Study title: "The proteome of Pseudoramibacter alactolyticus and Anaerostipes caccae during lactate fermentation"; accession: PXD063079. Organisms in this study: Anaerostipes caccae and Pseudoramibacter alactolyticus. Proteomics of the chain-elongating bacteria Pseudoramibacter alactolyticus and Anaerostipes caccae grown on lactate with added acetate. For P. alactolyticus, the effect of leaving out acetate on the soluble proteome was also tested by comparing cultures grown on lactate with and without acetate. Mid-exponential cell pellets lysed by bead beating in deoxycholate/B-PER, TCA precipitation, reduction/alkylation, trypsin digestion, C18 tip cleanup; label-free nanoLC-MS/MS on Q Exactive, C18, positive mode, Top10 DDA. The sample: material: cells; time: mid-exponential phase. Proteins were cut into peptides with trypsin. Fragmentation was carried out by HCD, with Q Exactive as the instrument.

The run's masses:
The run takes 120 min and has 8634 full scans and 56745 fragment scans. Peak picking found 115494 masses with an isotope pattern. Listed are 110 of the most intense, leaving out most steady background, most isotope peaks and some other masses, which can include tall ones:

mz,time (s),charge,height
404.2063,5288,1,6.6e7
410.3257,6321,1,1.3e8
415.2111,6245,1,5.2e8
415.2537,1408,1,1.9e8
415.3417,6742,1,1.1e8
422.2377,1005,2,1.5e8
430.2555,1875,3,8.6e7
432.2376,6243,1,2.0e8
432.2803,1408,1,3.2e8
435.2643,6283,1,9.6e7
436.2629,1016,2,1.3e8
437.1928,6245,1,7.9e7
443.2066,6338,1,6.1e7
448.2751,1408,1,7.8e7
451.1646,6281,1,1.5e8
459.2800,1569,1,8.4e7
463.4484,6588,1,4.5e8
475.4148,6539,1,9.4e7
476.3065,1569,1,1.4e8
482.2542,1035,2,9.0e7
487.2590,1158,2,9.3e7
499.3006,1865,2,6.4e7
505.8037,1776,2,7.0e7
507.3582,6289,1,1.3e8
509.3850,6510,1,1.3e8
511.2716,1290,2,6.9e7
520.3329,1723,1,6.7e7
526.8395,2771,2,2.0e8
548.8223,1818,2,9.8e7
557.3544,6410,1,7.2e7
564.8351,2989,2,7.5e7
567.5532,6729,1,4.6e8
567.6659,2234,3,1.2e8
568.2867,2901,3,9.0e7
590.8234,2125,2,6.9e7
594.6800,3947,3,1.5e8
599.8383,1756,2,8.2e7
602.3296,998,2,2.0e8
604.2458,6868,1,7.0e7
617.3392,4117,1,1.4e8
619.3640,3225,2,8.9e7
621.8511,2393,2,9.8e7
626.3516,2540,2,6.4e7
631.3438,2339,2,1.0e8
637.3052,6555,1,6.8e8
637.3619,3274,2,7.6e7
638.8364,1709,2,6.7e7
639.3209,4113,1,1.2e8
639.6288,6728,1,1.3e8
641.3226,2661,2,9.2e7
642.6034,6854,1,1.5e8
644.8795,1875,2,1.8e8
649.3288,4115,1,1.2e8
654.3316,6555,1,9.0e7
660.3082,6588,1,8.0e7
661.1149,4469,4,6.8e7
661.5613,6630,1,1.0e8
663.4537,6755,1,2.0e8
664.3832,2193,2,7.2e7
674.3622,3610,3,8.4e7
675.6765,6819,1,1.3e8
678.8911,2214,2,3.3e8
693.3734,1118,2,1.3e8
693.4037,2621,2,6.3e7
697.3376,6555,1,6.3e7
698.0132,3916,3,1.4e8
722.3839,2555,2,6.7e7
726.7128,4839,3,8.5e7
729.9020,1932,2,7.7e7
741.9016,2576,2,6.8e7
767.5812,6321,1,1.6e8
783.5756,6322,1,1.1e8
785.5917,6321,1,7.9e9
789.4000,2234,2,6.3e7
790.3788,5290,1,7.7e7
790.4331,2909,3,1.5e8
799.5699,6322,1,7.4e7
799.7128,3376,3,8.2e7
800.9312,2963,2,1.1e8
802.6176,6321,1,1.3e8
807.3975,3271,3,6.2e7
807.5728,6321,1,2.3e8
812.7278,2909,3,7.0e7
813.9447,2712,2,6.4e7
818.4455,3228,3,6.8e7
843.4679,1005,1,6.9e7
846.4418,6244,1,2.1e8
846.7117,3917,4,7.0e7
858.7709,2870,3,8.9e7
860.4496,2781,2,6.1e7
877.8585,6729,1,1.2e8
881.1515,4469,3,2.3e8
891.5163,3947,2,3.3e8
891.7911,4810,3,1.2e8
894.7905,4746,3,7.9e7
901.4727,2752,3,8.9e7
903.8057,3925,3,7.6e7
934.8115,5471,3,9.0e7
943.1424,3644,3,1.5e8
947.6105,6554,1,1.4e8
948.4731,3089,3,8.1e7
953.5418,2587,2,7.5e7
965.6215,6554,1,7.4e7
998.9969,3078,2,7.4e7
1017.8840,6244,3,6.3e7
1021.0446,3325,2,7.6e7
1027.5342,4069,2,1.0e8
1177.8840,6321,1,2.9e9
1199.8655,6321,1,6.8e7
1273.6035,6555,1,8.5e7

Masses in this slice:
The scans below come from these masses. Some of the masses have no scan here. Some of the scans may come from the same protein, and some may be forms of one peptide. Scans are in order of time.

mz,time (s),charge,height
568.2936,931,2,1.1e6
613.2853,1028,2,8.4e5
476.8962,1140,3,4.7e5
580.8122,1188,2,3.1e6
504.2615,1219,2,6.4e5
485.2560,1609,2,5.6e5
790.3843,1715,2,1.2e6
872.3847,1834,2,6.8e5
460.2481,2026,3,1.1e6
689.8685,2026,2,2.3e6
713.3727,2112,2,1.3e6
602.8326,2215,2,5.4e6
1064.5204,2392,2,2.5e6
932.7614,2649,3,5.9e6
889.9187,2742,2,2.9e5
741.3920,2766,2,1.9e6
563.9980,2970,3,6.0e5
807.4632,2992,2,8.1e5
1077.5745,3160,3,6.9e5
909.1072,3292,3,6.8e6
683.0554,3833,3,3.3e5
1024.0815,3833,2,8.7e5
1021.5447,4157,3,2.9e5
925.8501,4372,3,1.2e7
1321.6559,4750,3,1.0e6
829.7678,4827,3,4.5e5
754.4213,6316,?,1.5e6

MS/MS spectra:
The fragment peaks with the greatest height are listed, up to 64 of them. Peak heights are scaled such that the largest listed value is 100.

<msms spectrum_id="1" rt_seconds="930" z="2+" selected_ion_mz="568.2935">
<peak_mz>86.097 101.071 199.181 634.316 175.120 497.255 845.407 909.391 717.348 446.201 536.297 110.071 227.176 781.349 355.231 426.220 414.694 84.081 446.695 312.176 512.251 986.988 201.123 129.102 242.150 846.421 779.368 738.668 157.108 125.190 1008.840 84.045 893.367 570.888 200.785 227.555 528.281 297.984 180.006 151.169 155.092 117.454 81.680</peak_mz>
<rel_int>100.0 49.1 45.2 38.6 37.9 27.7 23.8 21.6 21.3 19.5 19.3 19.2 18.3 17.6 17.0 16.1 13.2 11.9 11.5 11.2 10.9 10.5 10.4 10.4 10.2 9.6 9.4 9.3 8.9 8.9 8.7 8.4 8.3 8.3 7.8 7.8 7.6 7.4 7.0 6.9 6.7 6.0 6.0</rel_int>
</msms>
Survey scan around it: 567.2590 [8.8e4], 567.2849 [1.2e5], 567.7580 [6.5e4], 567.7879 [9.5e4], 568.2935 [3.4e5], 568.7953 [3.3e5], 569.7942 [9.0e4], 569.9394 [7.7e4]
Fragment assignments: 84.045 immonium Q-17, 86.097 immonium L/I, 101.071 immonium Q, 110.071 immonium H, 157.108 y1-18, 175.120 y1, 199.181 a2, 227.176 b2, 242.150 int LQ, 312.176 y2, 355.231 b3, 426.220 y3, 446.695 y7-17^2, 497.255 y4, 634.316 y5, 717.348 y6-64, 781.349 y6, 845.407 y7-64
Shortlist:
1. ILQM[+15.9949]HANHR (firm, 99%)

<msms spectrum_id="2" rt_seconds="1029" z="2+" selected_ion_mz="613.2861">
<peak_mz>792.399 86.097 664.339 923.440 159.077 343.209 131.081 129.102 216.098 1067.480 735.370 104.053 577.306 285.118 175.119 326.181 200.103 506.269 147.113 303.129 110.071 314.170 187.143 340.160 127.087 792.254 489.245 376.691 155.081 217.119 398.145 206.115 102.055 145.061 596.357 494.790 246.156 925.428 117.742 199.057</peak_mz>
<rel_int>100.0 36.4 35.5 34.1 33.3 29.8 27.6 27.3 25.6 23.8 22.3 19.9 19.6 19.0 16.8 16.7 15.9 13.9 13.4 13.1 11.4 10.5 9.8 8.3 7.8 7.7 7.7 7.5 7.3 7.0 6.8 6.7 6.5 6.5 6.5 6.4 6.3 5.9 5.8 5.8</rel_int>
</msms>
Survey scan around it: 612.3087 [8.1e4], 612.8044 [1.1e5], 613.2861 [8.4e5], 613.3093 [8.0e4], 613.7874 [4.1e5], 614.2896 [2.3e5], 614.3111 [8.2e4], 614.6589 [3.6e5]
Fragment assignments: 104.053 immonium M, 131.081 a2, 145.061 int GS, 159.077 b2, 175.119 y1, 216.098 b3, 246.156 y2, 285.118 b4-18, 303.129 b4, 326.181 y3-17, 343.209 y3, 489.245 y4-17, 506.269 y4, 577.306 y5, 664.339 y6, 735.370 y7, 792.399 y8, 923.440 y9, 1067.480 y11
Shortlist:
1. SAGSMGASAYPAR (firm, 99%)

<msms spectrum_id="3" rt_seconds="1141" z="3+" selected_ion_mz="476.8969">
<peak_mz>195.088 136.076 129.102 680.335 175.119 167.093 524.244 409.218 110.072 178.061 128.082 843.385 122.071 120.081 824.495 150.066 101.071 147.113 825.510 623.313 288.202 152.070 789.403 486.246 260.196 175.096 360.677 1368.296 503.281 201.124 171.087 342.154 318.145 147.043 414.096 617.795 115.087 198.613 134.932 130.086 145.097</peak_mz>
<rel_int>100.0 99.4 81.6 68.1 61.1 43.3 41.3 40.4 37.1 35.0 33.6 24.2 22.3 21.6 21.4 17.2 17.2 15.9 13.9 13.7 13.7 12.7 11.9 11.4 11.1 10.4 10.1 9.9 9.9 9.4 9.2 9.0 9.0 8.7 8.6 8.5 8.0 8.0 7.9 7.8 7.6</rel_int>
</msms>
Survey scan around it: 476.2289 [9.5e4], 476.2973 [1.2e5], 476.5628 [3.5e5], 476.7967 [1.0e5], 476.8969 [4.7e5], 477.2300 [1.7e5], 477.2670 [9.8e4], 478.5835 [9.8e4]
Fragment assignments: 110.072 immonium H, 120.081 immonium F, 136.076 immonium Y, 167.093 a2, 175.119 y1, 195.088 b2, 342.154 b3, 409.218 y3, 486.246 y8^2, 524.244 y4, 623.313 y5, 680.335 y6, 843.385 y7
Shortlist:
1. GHFDKYGVDYAR as its M+1 isotope (firm, 99%)

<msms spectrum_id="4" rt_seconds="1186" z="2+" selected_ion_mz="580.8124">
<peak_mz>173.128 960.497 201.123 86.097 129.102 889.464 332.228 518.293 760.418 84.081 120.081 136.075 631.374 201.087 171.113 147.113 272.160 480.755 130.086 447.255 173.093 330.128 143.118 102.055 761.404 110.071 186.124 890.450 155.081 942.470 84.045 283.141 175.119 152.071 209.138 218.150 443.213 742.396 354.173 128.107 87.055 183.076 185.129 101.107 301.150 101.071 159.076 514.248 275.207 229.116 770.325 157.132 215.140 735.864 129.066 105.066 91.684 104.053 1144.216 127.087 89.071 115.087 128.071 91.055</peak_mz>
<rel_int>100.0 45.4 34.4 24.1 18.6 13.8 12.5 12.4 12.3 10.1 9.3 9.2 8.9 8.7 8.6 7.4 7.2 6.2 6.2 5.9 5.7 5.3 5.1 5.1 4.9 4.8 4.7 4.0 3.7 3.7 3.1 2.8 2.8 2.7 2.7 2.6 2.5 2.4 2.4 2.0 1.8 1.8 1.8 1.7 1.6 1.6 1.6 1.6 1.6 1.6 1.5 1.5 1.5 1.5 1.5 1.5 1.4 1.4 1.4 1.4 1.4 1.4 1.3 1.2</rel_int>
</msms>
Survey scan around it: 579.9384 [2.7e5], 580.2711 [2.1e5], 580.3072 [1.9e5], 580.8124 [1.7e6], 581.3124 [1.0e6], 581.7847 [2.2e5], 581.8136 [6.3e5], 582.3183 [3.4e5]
Fragment assignments: 84.045 immonium E-18, 84.081 immonium K-17, 86.097 immonium L/I, 101.107 immonium K, 102.055 immonium E, 129.102 y1-18, 130.086 y1-17, 147.113 y1, 157.132 int IA-28, 173.093 int AE-28, 173.128 a2, 183.076 int AE-18, 185.129 int IA, 186.124 int GK, 201.087 int AE, 201.123 b2, 272.160 b3, 275.207 y2, 301.150 int DGK, 330.128 int AEE, 332.228 y3, 443.213 int IAEE, 447.255 y4, 480.755 y9^2, 518.293 y5, 631.374 y6, 760.418 y7, 889.464 y8, 960.497 y9
Shortlist:
1. SIAEEIADGKK (firm, 99%)

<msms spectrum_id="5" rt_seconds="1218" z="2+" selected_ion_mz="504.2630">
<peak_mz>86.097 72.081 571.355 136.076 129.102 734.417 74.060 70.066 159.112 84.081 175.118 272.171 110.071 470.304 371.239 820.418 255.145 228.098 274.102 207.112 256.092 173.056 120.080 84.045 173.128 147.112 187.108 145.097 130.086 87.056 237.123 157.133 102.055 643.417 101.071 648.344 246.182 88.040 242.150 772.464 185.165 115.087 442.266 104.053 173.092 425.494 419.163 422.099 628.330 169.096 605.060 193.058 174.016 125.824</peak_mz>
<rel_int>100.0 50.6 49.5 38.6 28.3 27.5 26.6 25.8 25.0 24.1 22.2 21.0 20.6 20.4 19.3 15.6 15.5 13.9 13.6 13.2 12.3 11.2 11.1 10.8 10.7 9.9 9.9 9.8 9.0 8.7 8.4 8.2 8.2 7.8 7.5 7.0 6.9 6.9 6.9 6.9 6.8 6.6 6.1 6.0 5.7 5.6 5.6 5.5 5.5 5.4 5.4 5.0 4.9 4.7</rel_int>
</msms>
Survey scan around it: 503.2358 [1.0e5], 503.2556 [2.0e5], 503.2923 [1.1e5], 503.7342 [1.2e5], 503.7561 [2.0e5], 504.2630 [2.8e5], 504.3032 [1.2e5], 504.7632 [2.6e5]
Fragment assignments: -
Shortlist: unidentified

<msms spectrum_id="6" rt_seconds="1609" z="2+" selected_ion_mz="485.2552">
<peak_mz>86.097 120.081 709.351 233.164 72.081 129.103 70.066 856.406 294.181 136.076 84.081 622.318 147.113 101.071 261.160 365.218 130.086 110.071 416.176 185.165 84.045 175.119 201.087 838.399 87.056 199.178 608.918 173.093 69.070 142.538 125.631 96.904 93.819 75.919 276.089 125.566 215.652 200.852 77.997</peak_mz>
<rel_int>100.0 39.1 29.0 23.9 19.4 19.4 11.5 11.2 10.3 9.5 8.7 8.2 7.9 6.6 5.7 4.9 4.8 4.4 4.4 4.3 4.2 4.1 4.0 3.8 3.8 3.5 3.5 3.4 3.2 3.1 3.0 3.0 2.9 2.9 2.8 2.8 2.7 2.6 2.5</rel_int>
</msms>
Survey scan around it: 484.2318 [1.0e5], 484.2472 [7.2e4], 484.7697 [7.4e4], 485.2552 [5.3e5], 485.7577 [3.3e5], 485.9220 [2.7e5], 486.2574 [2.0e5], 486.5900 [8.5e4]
Fragment assignments: 84.045 immonium E-18, 84.081 immonium K-17, 86.097 immonium L/I, 120.081 immonium F, 129.103 y1-18, 130.086 y1-17, 147.113 y1, 173.093 int AE-28, 201.087 int AE, 233.164 a2, 261.160 b2, 294.181 y2, 365.218 y3, 622.318 y6, 709.351 y7
Shortlist:
1. IFSGAEAFK (good, 95%)

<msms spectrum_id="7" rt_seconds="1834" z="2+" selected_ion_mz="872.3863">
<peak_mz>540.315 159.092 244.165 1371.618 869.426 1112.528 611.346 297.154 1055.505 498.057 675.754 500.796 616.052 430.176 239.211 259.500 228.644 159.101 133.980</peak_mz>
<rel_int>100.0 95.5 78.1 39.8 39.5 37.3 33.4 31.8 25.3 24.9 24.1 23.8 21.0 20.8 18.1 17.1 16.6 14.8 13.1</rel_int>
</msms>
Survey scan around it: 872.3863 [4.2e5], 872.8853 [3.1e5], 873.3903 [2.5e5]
Fragment assignments: 159.092 immonium W, 244.165 y2, 297.154 int PAQ, 430.176 b4, 540.315 y5, 611.346 y6, 869.426 y8, 1055.505 y9, 1112.528 y10, 1371.618 y13
Shortlist:
1. ADWGSDGWEEAPAQPK (firm, 99%)

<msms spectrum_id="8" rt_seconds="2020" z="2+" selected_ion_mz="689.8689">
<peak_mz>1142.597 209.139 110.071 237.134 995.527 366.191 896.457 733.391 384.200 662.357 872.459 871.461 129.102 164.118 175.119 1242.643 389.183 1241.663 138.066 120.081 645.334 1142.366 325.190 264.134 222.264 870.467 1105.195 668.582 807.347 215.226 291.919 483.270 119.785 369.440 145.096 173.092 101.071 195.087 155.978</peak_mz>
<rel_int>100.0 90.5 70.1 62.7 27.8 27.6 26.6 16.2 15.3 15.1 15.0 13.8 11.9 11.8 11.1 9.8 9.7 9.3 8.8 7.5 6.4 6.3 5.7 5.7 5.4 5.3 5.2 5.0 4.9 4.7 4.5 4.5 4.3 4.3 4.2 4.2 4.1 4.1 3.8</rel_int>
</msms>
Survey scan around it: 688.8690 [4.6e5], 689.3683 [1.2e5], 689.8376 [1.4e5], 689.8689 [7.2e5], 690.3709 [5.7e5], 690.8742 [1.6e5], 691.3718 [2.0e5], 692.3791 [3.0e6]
Fragment assignments: 110.071 immonium H, 120.081 immonium F, 175.119 y1, 209.139 a2, 237.134 b2, 366.191 b3-18, 384.200 b3, 483.270 b4, 645.334 y5-17, 662.357 y5, 733.391 y6, 896.457 y7, 995.527 y8, 1142.597 y9, 1241.663 y10
Shortlist:
1. HVFVYAPLNYR (firm, 99%)

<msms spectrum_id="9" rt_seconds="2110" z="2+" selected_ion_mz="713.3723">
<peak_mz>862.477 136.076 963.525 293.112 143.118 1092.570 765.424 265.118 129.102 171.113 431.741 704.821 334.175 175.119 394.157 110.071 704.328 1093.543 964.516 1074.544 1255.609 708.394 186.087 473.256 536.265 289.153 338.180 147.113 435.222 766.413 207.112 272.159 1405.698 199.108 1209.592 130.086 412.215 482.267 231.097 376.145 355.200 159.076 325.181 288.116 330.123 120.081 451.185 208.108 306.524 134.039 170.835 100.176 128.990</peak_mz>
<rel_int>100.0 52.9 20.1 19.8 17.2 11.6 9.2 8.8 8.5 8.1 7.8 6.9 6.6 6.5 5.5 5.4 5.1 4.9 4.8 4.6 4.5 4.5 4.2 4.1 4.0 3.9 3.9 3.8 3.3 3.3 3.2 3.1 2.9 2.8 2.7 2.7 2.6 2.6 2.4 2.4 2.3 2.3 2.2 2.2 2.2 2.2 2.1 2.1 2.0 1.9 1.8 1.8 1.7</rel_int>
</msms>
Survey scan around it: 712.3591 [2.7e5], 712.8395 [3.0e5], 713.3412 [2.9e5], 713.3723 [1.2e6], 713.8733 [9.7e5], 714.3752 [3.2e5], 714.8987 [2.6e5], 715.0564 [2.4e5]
Fragment assignments: 136.076 immonium Y, 143.118 a2, 171.113 b2, 175.119 y1, 199.108 int TP, 231.097 int ET, 265.118 int YE-28, 293.112 int YE, 334.175 b3, 338.180 y2, 394.157 int YET, 412.215 int PGGSI, 431.741 y8^2, 473.256 y9-18^2, 482.267 y9^2, 765.424 y7, 862.477 y8, 963.525 y9, 1092.570 y10
Shortlist:
1. GIYETPGGSILYR (firm, 99%)

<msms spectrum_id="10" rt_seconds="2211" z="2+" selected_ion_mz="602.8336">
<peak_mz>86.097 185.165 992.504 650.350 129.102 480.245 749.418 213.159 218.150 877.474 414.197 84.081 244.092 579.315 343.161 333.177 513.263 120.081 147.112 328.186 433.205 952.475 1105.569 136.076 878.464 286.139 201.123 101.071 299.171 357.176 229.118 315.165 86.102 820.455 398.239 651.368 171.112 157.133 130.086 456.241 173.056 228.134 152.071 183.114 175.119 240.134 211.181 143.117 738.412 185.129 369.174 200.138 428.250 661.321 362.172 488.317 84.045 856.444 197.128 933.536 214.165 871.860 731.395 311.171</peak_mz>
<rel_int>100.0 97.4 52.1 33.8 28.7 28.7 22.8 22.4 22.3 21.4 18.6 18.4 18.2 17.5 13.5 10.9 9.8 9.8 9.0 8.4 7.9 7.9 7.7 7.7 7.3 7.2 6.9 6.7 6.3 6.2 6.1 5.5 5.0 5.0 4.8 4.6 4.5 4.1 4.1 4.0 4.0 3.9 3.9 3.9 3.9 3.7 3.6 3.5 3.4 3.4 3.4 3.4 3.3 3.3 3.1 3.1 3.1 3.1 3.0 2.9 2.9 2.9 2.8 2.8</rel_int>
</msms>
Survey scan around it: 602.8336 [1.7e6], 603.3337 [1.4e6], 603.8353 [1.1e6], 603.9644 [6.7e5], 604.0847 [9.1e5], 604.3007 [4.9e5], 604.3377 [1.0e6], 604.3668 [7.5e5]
Fragment assignments: 84.081 immonium K-17, 86.097 immonium L/I, 120.081 immonium F, 129.102 y1-18, 130.086 y1-17, 143.117 int AV-28, 147.112 y1, 171.112 int AV, 173.056 int DG, 185.165 a2, 200.138 y2-18, 201.123 y2-17, 213.159 b2, 214.165 b2+i, 218.150 y2, 228.134 int GAV, 229.118 int LD, 244.092 int DGA, 286.139 int LDG, 299.171 int GAVA, 315.165 y3-18, 328.186 b3, 333.177 y3, 343.161 int DGAV, 357.176 int LDGA, 362.172 int VFD, 428.250 a5, 433.205 int AVFD, 456.241 b5, 480.245 y4, 579.315 y5, 650.350 y6, 749.418 y7, 820.455 y8, 877.474 y9, 992.504 y10
Shortlist:
1. VLDGAVAVFDAK (firm, 99%)

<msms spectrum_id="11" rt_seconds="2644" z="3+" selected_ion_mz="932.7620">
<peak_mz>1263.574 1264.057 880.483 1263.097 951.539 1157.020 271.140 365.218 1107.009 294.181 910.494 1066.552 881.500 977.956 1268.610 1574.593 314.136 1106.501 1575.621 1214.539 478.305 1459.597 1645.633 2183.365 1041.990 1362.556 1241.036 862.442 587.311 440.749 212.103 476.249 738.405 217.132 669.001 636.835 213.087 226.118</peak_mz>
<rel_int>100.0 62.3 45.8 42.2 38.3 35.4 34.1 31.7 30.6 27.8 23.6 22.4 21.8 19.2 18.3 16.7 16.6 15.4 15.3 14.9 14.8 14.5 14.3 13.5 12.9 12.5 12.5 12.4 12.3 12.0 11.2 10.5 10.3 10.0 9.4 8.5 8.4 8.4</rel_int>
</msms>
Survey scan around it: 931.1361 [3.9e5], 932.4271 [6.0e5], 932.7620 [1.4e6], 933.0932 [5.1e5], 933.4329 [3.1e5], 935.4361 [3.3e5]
Fragment assignments: 271.140 b3, 294.181 y2, 314.136 int PDT, 365.218 y3, 440.749 y8^2, 478.305 y4, 862.442 y16^2, 880.483 y8, 951.539 y9, 1041.990 y19^2, 1066.552 y10, 1106.501 y20^2, 1107.009 y20^2+i, 1157.020 y21^2, 1214.539 y22^2, 1268.610 y12
Shortlist:
1. GVNPDTEEDDERVASDDAPFSALAFK as its M+1 isotope (firm, 99%)

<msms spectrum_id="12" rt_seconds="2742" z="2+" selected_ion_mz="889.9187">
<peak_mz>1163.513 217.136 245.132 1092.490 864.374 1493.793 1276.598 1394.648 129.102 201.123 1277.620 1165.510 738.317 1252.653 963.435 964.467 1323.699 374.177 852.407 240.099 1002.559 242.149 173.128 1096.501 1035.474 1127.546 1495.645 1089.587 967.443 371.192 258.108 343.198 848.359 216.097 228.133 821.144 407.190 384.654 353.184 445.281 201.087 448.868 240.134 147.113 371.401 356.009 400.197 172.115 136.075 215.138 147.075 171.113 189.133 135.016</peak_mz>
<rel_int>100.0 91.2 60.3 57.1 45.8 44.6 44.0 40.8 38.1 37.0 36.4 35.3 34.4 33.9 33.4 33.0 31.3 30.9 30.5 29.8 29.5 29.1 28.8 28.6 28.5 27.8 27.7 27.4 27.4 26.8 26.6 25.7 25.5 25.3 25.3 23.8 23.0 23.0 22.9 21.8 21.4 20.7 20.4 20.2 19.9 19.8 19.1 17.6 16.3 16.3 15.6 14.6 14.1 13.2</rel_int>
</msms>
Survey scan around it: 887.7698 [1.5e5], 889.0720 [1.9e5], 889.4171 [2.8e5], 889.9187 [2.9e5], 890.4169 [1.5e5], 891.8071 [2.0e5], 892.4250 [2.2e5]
Fragment assignments: 129.102 y1-18, 147.113 y1, 217.136 a2, 245.132 b2, 371.192 int LEQ, 374.177 b3, 407.190 y3, 864.374 y7, 963.435 y8, 1092.490 y9, 1163.513 y10, 1276.598 y11
Shortlist:
1. MLEQLAEVDDNLMEK as its M+1 isotope (good, 95%)

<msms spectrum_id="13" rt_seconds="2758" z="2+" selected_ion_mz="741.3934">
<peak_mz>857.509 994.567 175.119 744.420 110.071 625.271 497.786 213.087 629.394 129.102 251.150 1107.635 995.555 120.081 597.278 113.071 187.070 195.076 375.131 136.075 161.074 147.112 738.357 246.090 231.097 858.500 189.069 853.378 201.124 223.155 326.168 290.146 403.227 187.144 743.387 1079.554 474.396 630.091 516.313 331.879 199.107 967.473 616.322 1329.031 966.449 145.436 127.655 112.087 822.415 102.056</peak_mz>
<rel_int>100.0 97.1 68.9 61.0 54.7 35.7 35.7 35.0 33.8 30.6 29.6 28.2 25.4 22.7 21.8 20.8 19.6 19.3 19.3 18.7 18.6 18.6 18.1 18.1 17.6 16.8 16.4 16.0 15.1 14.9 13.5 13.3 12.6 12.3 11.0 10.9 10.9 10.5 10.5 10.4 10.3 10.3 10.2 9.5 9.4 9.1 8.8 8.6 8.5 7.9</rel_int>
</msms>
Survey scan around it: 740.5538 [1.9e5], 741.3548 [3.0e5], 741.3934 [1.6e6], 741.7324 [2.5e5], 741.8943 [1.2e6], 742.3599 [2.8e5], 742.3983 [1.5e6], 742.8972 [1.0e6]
Fragment assignments: 102.056 immonium E, 110.071 immonium H, 112.087 immonium R-17, 161.074 a2, 175.119 y1, 187.070 int GE, 189.069 b2, 223.155 int LH-28, 246.090 b3, 251.150 int LH, 290.146 y2, 375.131 b4, 403.227 y3, 497.786 y8^2, 516.313 y4, 597.278 a6, 625.271 b6, 629.394 y5, 738.357 b7, 744.420 y6, 853.378 b8, 857.509 y7, 994.567 y8, 1079.554 b10, 1107.635 y9
Shortlist:
1. GMGELHLDIIIDR (firm, 99%)

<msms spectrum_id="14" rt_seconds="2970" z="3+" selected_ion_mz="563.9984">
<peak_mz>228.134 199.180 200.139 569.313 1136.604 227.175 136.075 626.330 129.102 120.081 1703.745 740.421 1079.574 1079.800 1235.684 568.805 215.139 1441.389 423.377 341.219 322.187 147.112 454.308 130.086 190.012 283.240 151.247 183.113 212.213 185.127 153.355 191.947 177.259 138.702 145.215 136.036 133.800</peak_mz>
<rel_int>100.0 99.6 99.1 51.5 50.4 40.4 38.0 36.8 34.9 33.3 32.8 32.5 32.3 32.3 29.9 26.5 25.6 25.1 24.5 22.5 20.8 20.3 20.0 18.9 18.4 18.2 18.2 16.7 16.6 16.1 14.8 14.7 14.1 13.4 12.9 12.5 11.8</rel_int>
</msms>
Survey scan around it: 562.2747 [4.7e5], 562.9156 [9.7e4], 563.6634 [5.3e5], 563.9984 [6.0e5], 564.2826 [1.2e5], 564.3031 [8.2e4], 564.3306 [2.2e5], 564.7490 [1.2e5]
Fragment assignments: 120.081 immonium F, 129.102 y1-18, 130.086 y1-17, 147.112 y1, 199.180 a2, 227.175 b2, 341.219 b3, 454.308 b4, 568.805 y10^2, 626.330 y5, 1079.574 y9, 1136.604 y10, 1235.684 y11
Shortlist:
1. LLNIVGPDKIFFGQK as its M+1 isotope (firm, 99%)

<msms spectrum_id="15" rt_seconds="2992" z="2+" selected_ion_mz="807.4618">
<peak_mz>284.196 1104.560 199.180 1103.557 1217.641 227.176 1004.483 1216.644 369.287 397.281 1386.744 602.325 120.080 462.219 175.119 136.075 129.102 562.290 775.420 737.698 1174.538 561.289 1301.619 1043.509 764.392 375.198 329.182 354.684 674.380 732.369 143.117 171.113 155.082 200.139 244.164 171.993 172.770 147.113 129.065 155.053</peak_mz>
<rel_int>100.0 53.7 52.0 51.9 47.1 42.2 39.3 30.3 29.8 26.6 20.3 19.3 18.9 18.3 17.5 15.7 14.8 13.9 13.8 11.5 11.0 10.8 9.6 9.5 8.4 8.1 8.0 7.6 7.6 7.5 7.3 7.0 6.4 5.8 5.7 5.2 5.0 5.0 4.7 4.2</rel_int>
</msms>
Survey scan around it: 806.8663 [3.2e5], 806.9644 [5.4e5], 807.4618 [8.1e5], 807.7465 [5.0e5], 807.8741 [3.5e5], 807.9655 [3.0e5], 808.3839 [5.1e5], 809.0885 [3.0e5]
Fragment assignments: 129.102 y1-18, 143.117 int LG-28, 147.113 y1, 171.113 int LG, 199.180 a2, 200.139 y2-18, 227.176 b2, 284.196 b3, 329.182 y3-18, 369.287 a4, 397.281 b4, 462.219 y4, 561.289 y5, 562.290 y5+i, 775.420 y7, 1004.483 y9, 1103.557 y10, 1104.560 y10+i, 1216.644 y11, 1217.641 y11+i, 1386.744 y13
Shortlist:
1. ILGLIVNDTLVDEAK as its M+1 isotope (firm, 99%)

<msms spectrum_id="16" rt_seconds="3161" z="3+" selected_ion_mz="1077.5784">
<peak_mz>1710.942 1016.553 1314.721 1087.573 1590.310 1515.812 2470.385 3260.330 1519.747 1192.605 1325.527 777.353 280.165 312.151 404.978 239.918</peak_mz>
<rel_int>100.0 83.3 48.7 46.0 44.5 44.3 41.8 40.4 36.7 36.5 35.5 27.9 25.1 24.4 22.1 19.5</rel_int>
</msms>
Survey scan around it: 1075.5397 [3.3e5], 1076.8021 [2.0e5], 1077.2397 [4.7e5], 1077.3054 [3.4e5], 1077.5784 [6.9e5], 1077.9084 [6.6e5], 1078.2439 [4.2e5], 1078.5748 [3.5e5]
Fragment assignments: 1016.553 y9, 1087.573 y10, 1314.721 y12, 1519.747 b14, 1710.942 y16
Shortlist:
1. IGMTQIFQEDGTVVPVTVVQAGPC[+57.0215]TVVQKK as its M+1 isotope (tentative, 60%)
2. anything else (tentative, 40%)

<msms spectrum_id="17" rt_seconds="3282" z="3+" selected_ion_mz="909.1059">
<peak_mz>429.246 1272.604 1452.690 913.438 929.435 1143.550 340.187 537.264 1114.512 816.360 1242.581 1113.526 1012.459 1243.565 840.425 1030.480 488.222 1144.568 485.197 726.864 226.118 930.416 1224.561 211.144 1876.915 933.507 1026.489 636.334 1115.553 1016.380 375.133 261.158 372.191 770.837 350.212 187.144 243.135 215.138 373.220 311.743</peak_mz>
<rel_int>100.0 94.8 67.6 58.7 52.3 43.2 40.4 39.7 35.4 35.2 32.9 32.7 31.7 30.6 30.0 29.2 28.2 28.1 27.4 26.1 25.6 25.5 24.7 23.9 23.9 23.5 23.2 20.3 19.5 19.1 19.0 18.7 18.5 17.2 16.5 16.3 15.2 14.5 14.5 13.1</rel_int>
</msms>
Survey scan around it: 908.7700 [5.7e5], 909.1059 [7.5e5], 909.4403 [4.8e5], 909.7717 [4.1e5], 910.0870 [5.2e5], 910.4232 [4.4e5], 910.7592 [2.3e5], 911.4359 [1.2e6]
Fragment assignments: 187.144 int IT-28, 211.144 int PL, 215.138 int IT, 243.135 int LE, 261.158 y2, 340.187 int LEP, 372.191 y3-18, 537.264 y4, 636.334 y5, 726.864 y13^2, 816.360 b7, 840.425 y7, 929.435 b8, 1012.459 b9-18, 1026.489 y9, 1030.480 b9, 1113.526 y10, 1143.550 b10, 1224.561 y11-18, 1242.581 y11, 1272.604 b11, 1452.690 y13
Shortlist:
1. GQYGHC[+57.0215]LITLEPLESGEGFVFENK as its M+1 isotope (firm, 99%)

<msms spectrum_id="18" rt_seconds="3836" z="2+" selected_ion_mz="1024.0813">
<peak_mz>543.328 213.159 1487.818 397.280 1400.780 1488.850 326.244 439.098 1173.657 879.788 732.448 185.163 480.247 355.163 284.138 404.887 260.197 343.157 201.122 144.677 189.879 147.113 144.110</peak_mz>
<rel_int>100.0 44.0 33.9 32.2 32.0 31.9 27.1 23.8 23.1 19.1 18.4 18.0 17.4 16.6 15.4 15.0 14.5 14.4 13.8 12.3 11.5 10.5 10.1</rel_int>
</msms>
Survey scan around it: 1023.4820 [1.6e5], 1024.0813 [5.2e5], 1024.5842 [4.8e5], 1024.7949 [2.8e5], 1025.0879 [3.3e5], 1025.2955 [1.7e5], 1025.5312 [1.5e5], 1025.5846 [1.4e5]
Fragment assignments: 147.113 y1, 185.163 a2, 213.159 b2, 260.197 y2, 284.138 int PW, 326.244 b3, 397.280 b4, 543.328 y4, 1173.657 y10, 1400.780 y13, 1487.818 y14
Shortlist:
1. VILAYSGGLDTTTIVPWLK (firm, 99%)

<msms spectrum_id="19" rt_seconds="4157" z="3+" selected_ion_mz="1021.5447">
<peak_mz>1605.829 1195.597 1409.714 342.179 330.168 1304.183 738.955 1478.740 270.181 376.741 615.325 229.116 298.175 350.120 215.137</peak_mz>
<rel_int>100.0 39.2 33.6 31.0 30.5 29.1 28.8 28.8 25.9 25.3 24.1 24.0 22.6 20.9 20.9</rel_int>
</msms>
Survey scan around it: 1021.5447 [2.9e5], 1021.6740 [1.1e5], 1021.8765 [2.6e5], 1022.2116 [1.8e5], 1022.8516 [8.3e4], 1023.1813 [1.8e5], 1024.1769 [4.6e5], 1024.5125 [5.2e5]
Fragment assignments: 215.137 int TI, 229.116 b2, 298.175 int PVT, 330.168 b3, 342.179 int VNQ, 1195.597 y10, 1409.714 y12, 1605.829 y14
Shortlist:
1. VETIVNQVILEAM[+15.9949]PVTIFETDIDEAKK as its M+1 isotope (tentative, 55%)
2. anything else (tentative, 45%)

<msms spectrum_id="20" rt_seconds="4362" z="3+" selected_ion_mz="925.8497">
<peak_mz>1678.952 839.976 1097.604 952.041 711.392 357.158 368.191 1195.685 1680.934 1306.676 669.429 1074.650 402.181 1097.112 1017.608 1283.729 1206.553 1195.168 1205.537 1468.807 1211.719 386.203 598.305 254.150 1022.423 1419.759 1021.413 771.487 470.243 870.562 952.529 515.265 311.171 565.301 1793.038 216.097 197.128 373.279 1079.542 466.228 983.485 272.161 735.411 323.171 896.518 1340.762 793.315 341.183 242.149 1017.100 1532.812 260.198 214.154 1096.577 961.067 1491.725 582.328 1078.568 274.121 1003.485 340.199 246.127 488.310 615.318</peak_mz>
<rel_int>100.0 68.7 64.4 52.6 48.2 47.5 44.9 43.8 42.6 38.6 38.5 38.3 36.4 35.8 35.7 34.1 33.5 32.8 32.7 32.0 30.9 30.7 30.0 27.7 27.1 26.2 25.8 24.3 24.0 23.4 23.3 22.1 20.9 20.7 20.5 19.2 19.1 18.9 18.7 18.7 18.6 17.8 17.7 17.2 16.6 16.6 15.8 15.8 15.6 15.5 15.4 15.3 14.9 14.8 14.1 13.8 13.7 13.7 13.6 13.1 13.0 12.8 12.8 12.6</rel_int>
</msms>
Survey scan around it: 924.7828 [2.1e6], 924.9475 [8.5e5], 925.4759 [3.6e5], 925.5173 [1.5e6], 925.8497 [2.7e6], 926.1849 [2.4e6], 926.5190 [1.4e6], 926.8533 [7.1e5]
Fragment assignments: 197.128 int PV, 214.154 int IQ-28, 216.097 int TN, 242.149 int IQ, 246.127 int C[+57.0215]I-28, 254.150 b3-18, 260.198 y2, 272.161 b3, 274.121 int C[+57.0215]I, 311.171 int NPV, 357.158 int PVC[+57.0215], 368.191 b4-18, 373.279 y3, 386.203 b4, 402.181 int C[+57.0215]IQ, 466.228 b5-17, 470.243 int PVC[+57.0215]I, 488.310 y4, 515.265 int C[+57.0215]IQL, 565.301 b6-17, 582.328 b6, 598.305 int PVC[+57.0215]IQ, 771.487 y7, 839.976 y16^2, 870.562 y8, 896.518 y17^2, 952.041 y18-17^2, 983.485 b9, 1017.100 y19^2, 1017.608 y19^2+i, 1074.650 y10, 1078.568 b10-18, 1079.542 b10-17, 1096.577 b10, 1097.112 y20^2, 1097.604 y20^2+i, 1195.168 y22^2, 1211.719 y11, 1340.762 y12, 1468.807 y14, 1678.952 y16
Shortlist:
1. LGTNPVC[+57.0215]IQLPIGAEHGFVGIIDLIK as its M+1 isotope (firm, 99%)

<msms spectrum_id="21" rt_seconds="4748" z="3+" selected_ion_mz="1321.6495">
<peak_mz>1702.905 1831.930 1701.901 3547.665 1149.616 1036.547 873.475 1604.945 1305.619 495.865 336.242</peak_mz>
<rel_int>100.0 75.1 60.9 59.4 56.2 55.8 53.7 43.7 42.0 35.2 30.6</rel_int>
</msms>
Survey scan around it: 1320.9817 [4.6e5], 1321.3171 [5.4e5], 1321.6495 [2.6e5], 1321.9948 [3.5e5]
Fragment assignments: 873.475 y8, 1036.547 y9, 1149.616 y10, 1702.905 y15, 1831.930 y16
Shortlist:
1. ANPWIYSSVGYQVGSGYTTVEPIN[+0.9840]DLLYQAEASVIR as its M+1 isotope (tentative, 55%)
2. anything else (tentative, 45%)

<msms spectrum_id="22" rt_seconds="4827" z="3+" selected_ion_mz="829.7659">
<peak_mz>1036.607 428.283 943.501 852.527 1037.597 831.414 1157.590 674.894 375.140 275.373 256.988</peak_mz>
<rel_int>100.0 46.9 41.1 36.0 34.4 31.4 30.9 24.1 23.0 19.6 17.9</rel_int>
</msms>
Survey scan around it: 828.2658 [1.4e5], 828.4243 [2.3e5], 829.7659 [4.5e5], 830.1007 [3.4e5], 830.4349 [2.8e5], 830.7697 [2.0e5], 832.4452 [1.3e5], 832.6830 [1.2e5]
Fragment assignments: 428.283 y4, 852.527 y8, 943.501 b9, 1036.607 y10, 1157.590 b11
Shortlist:
1. GVQM[+15.9949]LVDAIVDYMPSPVDIPAIK (tentative, 60%)
2. anything else (tentative, 40%)

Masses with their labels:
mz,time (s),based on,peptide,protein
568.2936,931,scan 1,ILQM[+15.9949]HANHR,fusA
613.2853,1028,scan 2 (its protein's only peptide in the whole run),SAGSMGASAYPAR,rplC (rests on one peptide)
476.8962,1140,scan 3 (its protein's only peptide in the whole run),GHFDKYGVDYAR as its M+1 isotope,rplC (rests on one peptide)
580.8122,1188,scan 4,SIAEEIADGKK,fusA
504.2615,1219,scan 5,unknown,-
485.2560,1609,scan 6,IFSGAEAFK,alaS
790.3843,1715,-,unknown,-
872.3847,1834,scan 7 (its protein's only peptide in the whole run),ADWGSDGWEEAPAQPK,Uncharacterized protein (E6MGV5) (rests on one peptide)
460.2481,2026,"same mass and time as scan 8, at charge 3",HVFVYAPLNYR,Cytidylate kinase (E6MF70)
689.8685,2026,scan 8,HVFVYAPLNYR,Cytidylate kinase (E6MF70)
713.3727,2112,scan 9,GIYETPGGSILYR,argG
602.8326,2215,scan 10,VLDGAVAVFDAK,fusA
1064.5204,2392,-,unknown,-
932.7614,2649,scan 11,GVNPDTEEDDERVASDDAPFSALAFK as its M+1 isotope,fusA
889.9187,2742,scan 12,MLEQLAEVDDNLMEK as its M+1 isotope,fusA
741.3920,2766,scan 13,GMGELHLDIIIDR,fusA
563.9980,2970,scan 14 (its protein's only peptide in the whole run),LLNIVGPDKIFFGQK as its M+1 isotope,panC (rests on one peptide)
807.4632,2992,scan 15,ILGLIVNDTLVDEAK as its M+1 isotope,alaS
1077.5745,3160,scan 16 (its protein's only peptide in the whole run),IGMTQIFQEDGTVVPVTVVQAGPC[+57.0215]TVVQKK as its M+1 isotope (uncertain),"rplC, if the peptide is right (rests on one peptide)"
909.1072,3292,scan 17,GQYGHC[+57.0215]LITLEPLESGEGFVFENK as its M+1 isotope,fusA
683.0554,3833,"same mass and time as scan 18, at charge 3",VILAYSGGLDTTTIVPWLK,argG
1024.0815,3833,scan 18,VILAYSGGLDTTTIVPWLK,argG
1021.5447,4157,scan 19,VETIVNQVILEAM[+15.9949]PVTIFETDIDEAKK as its M+1 isotope (uncertain),"alaS, if the peptide is right"
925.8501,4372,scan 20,LGTNPVC[+57.0215]IQLPIGAEHGFVGIIDLIK as its M+1 isotope,fusA
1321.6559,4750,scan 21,ANPWIYSSVGYQVGSGYTTVEPIN[+0.9840]DLLYQAEASVIR as its M+1 isotope (uncertain),"Cytidylate kinase (E6MF70), if the peptide is right"
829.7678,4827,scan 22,GVQM[+15.9949]LVDAIVDYMPSPVDIPAIK (uncertain),"fusA, if the peptide is right"
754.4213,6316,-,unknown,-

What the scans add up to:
- Scans 1, 4, 10, 11, 12, 13, 17 and 20: 8 peptides of Elongation factor G (fusA, E6MHN5). These scans cover residues 98-109, 155-180, 214-228, 289-314, 354-362, 451-463, 503-526 and 681-691 of its 691 residues. Scan 22 may belong here too.
- Scans 2 and 3: 2 peptides of Large ribosomal subunit protein uL3 (rplC, E6MHM6). These scans cover residues 67-78 and 142-154 of its 211 residues. Scan 16 may belong here too.
- Scans 6 and 15: 2 peptides of Alanine--tRNA ligase (alaS, E6MG87). These scans cover residues 385-393 and 472-486 of its 882 residues. Scan 19 may belong here too.
- Scans 9 and 18: 2 peptides of Argininosuccinate synthase (argG, E6MFI0). These scans cover residues 7-25 and 273-285 of its 410 residues.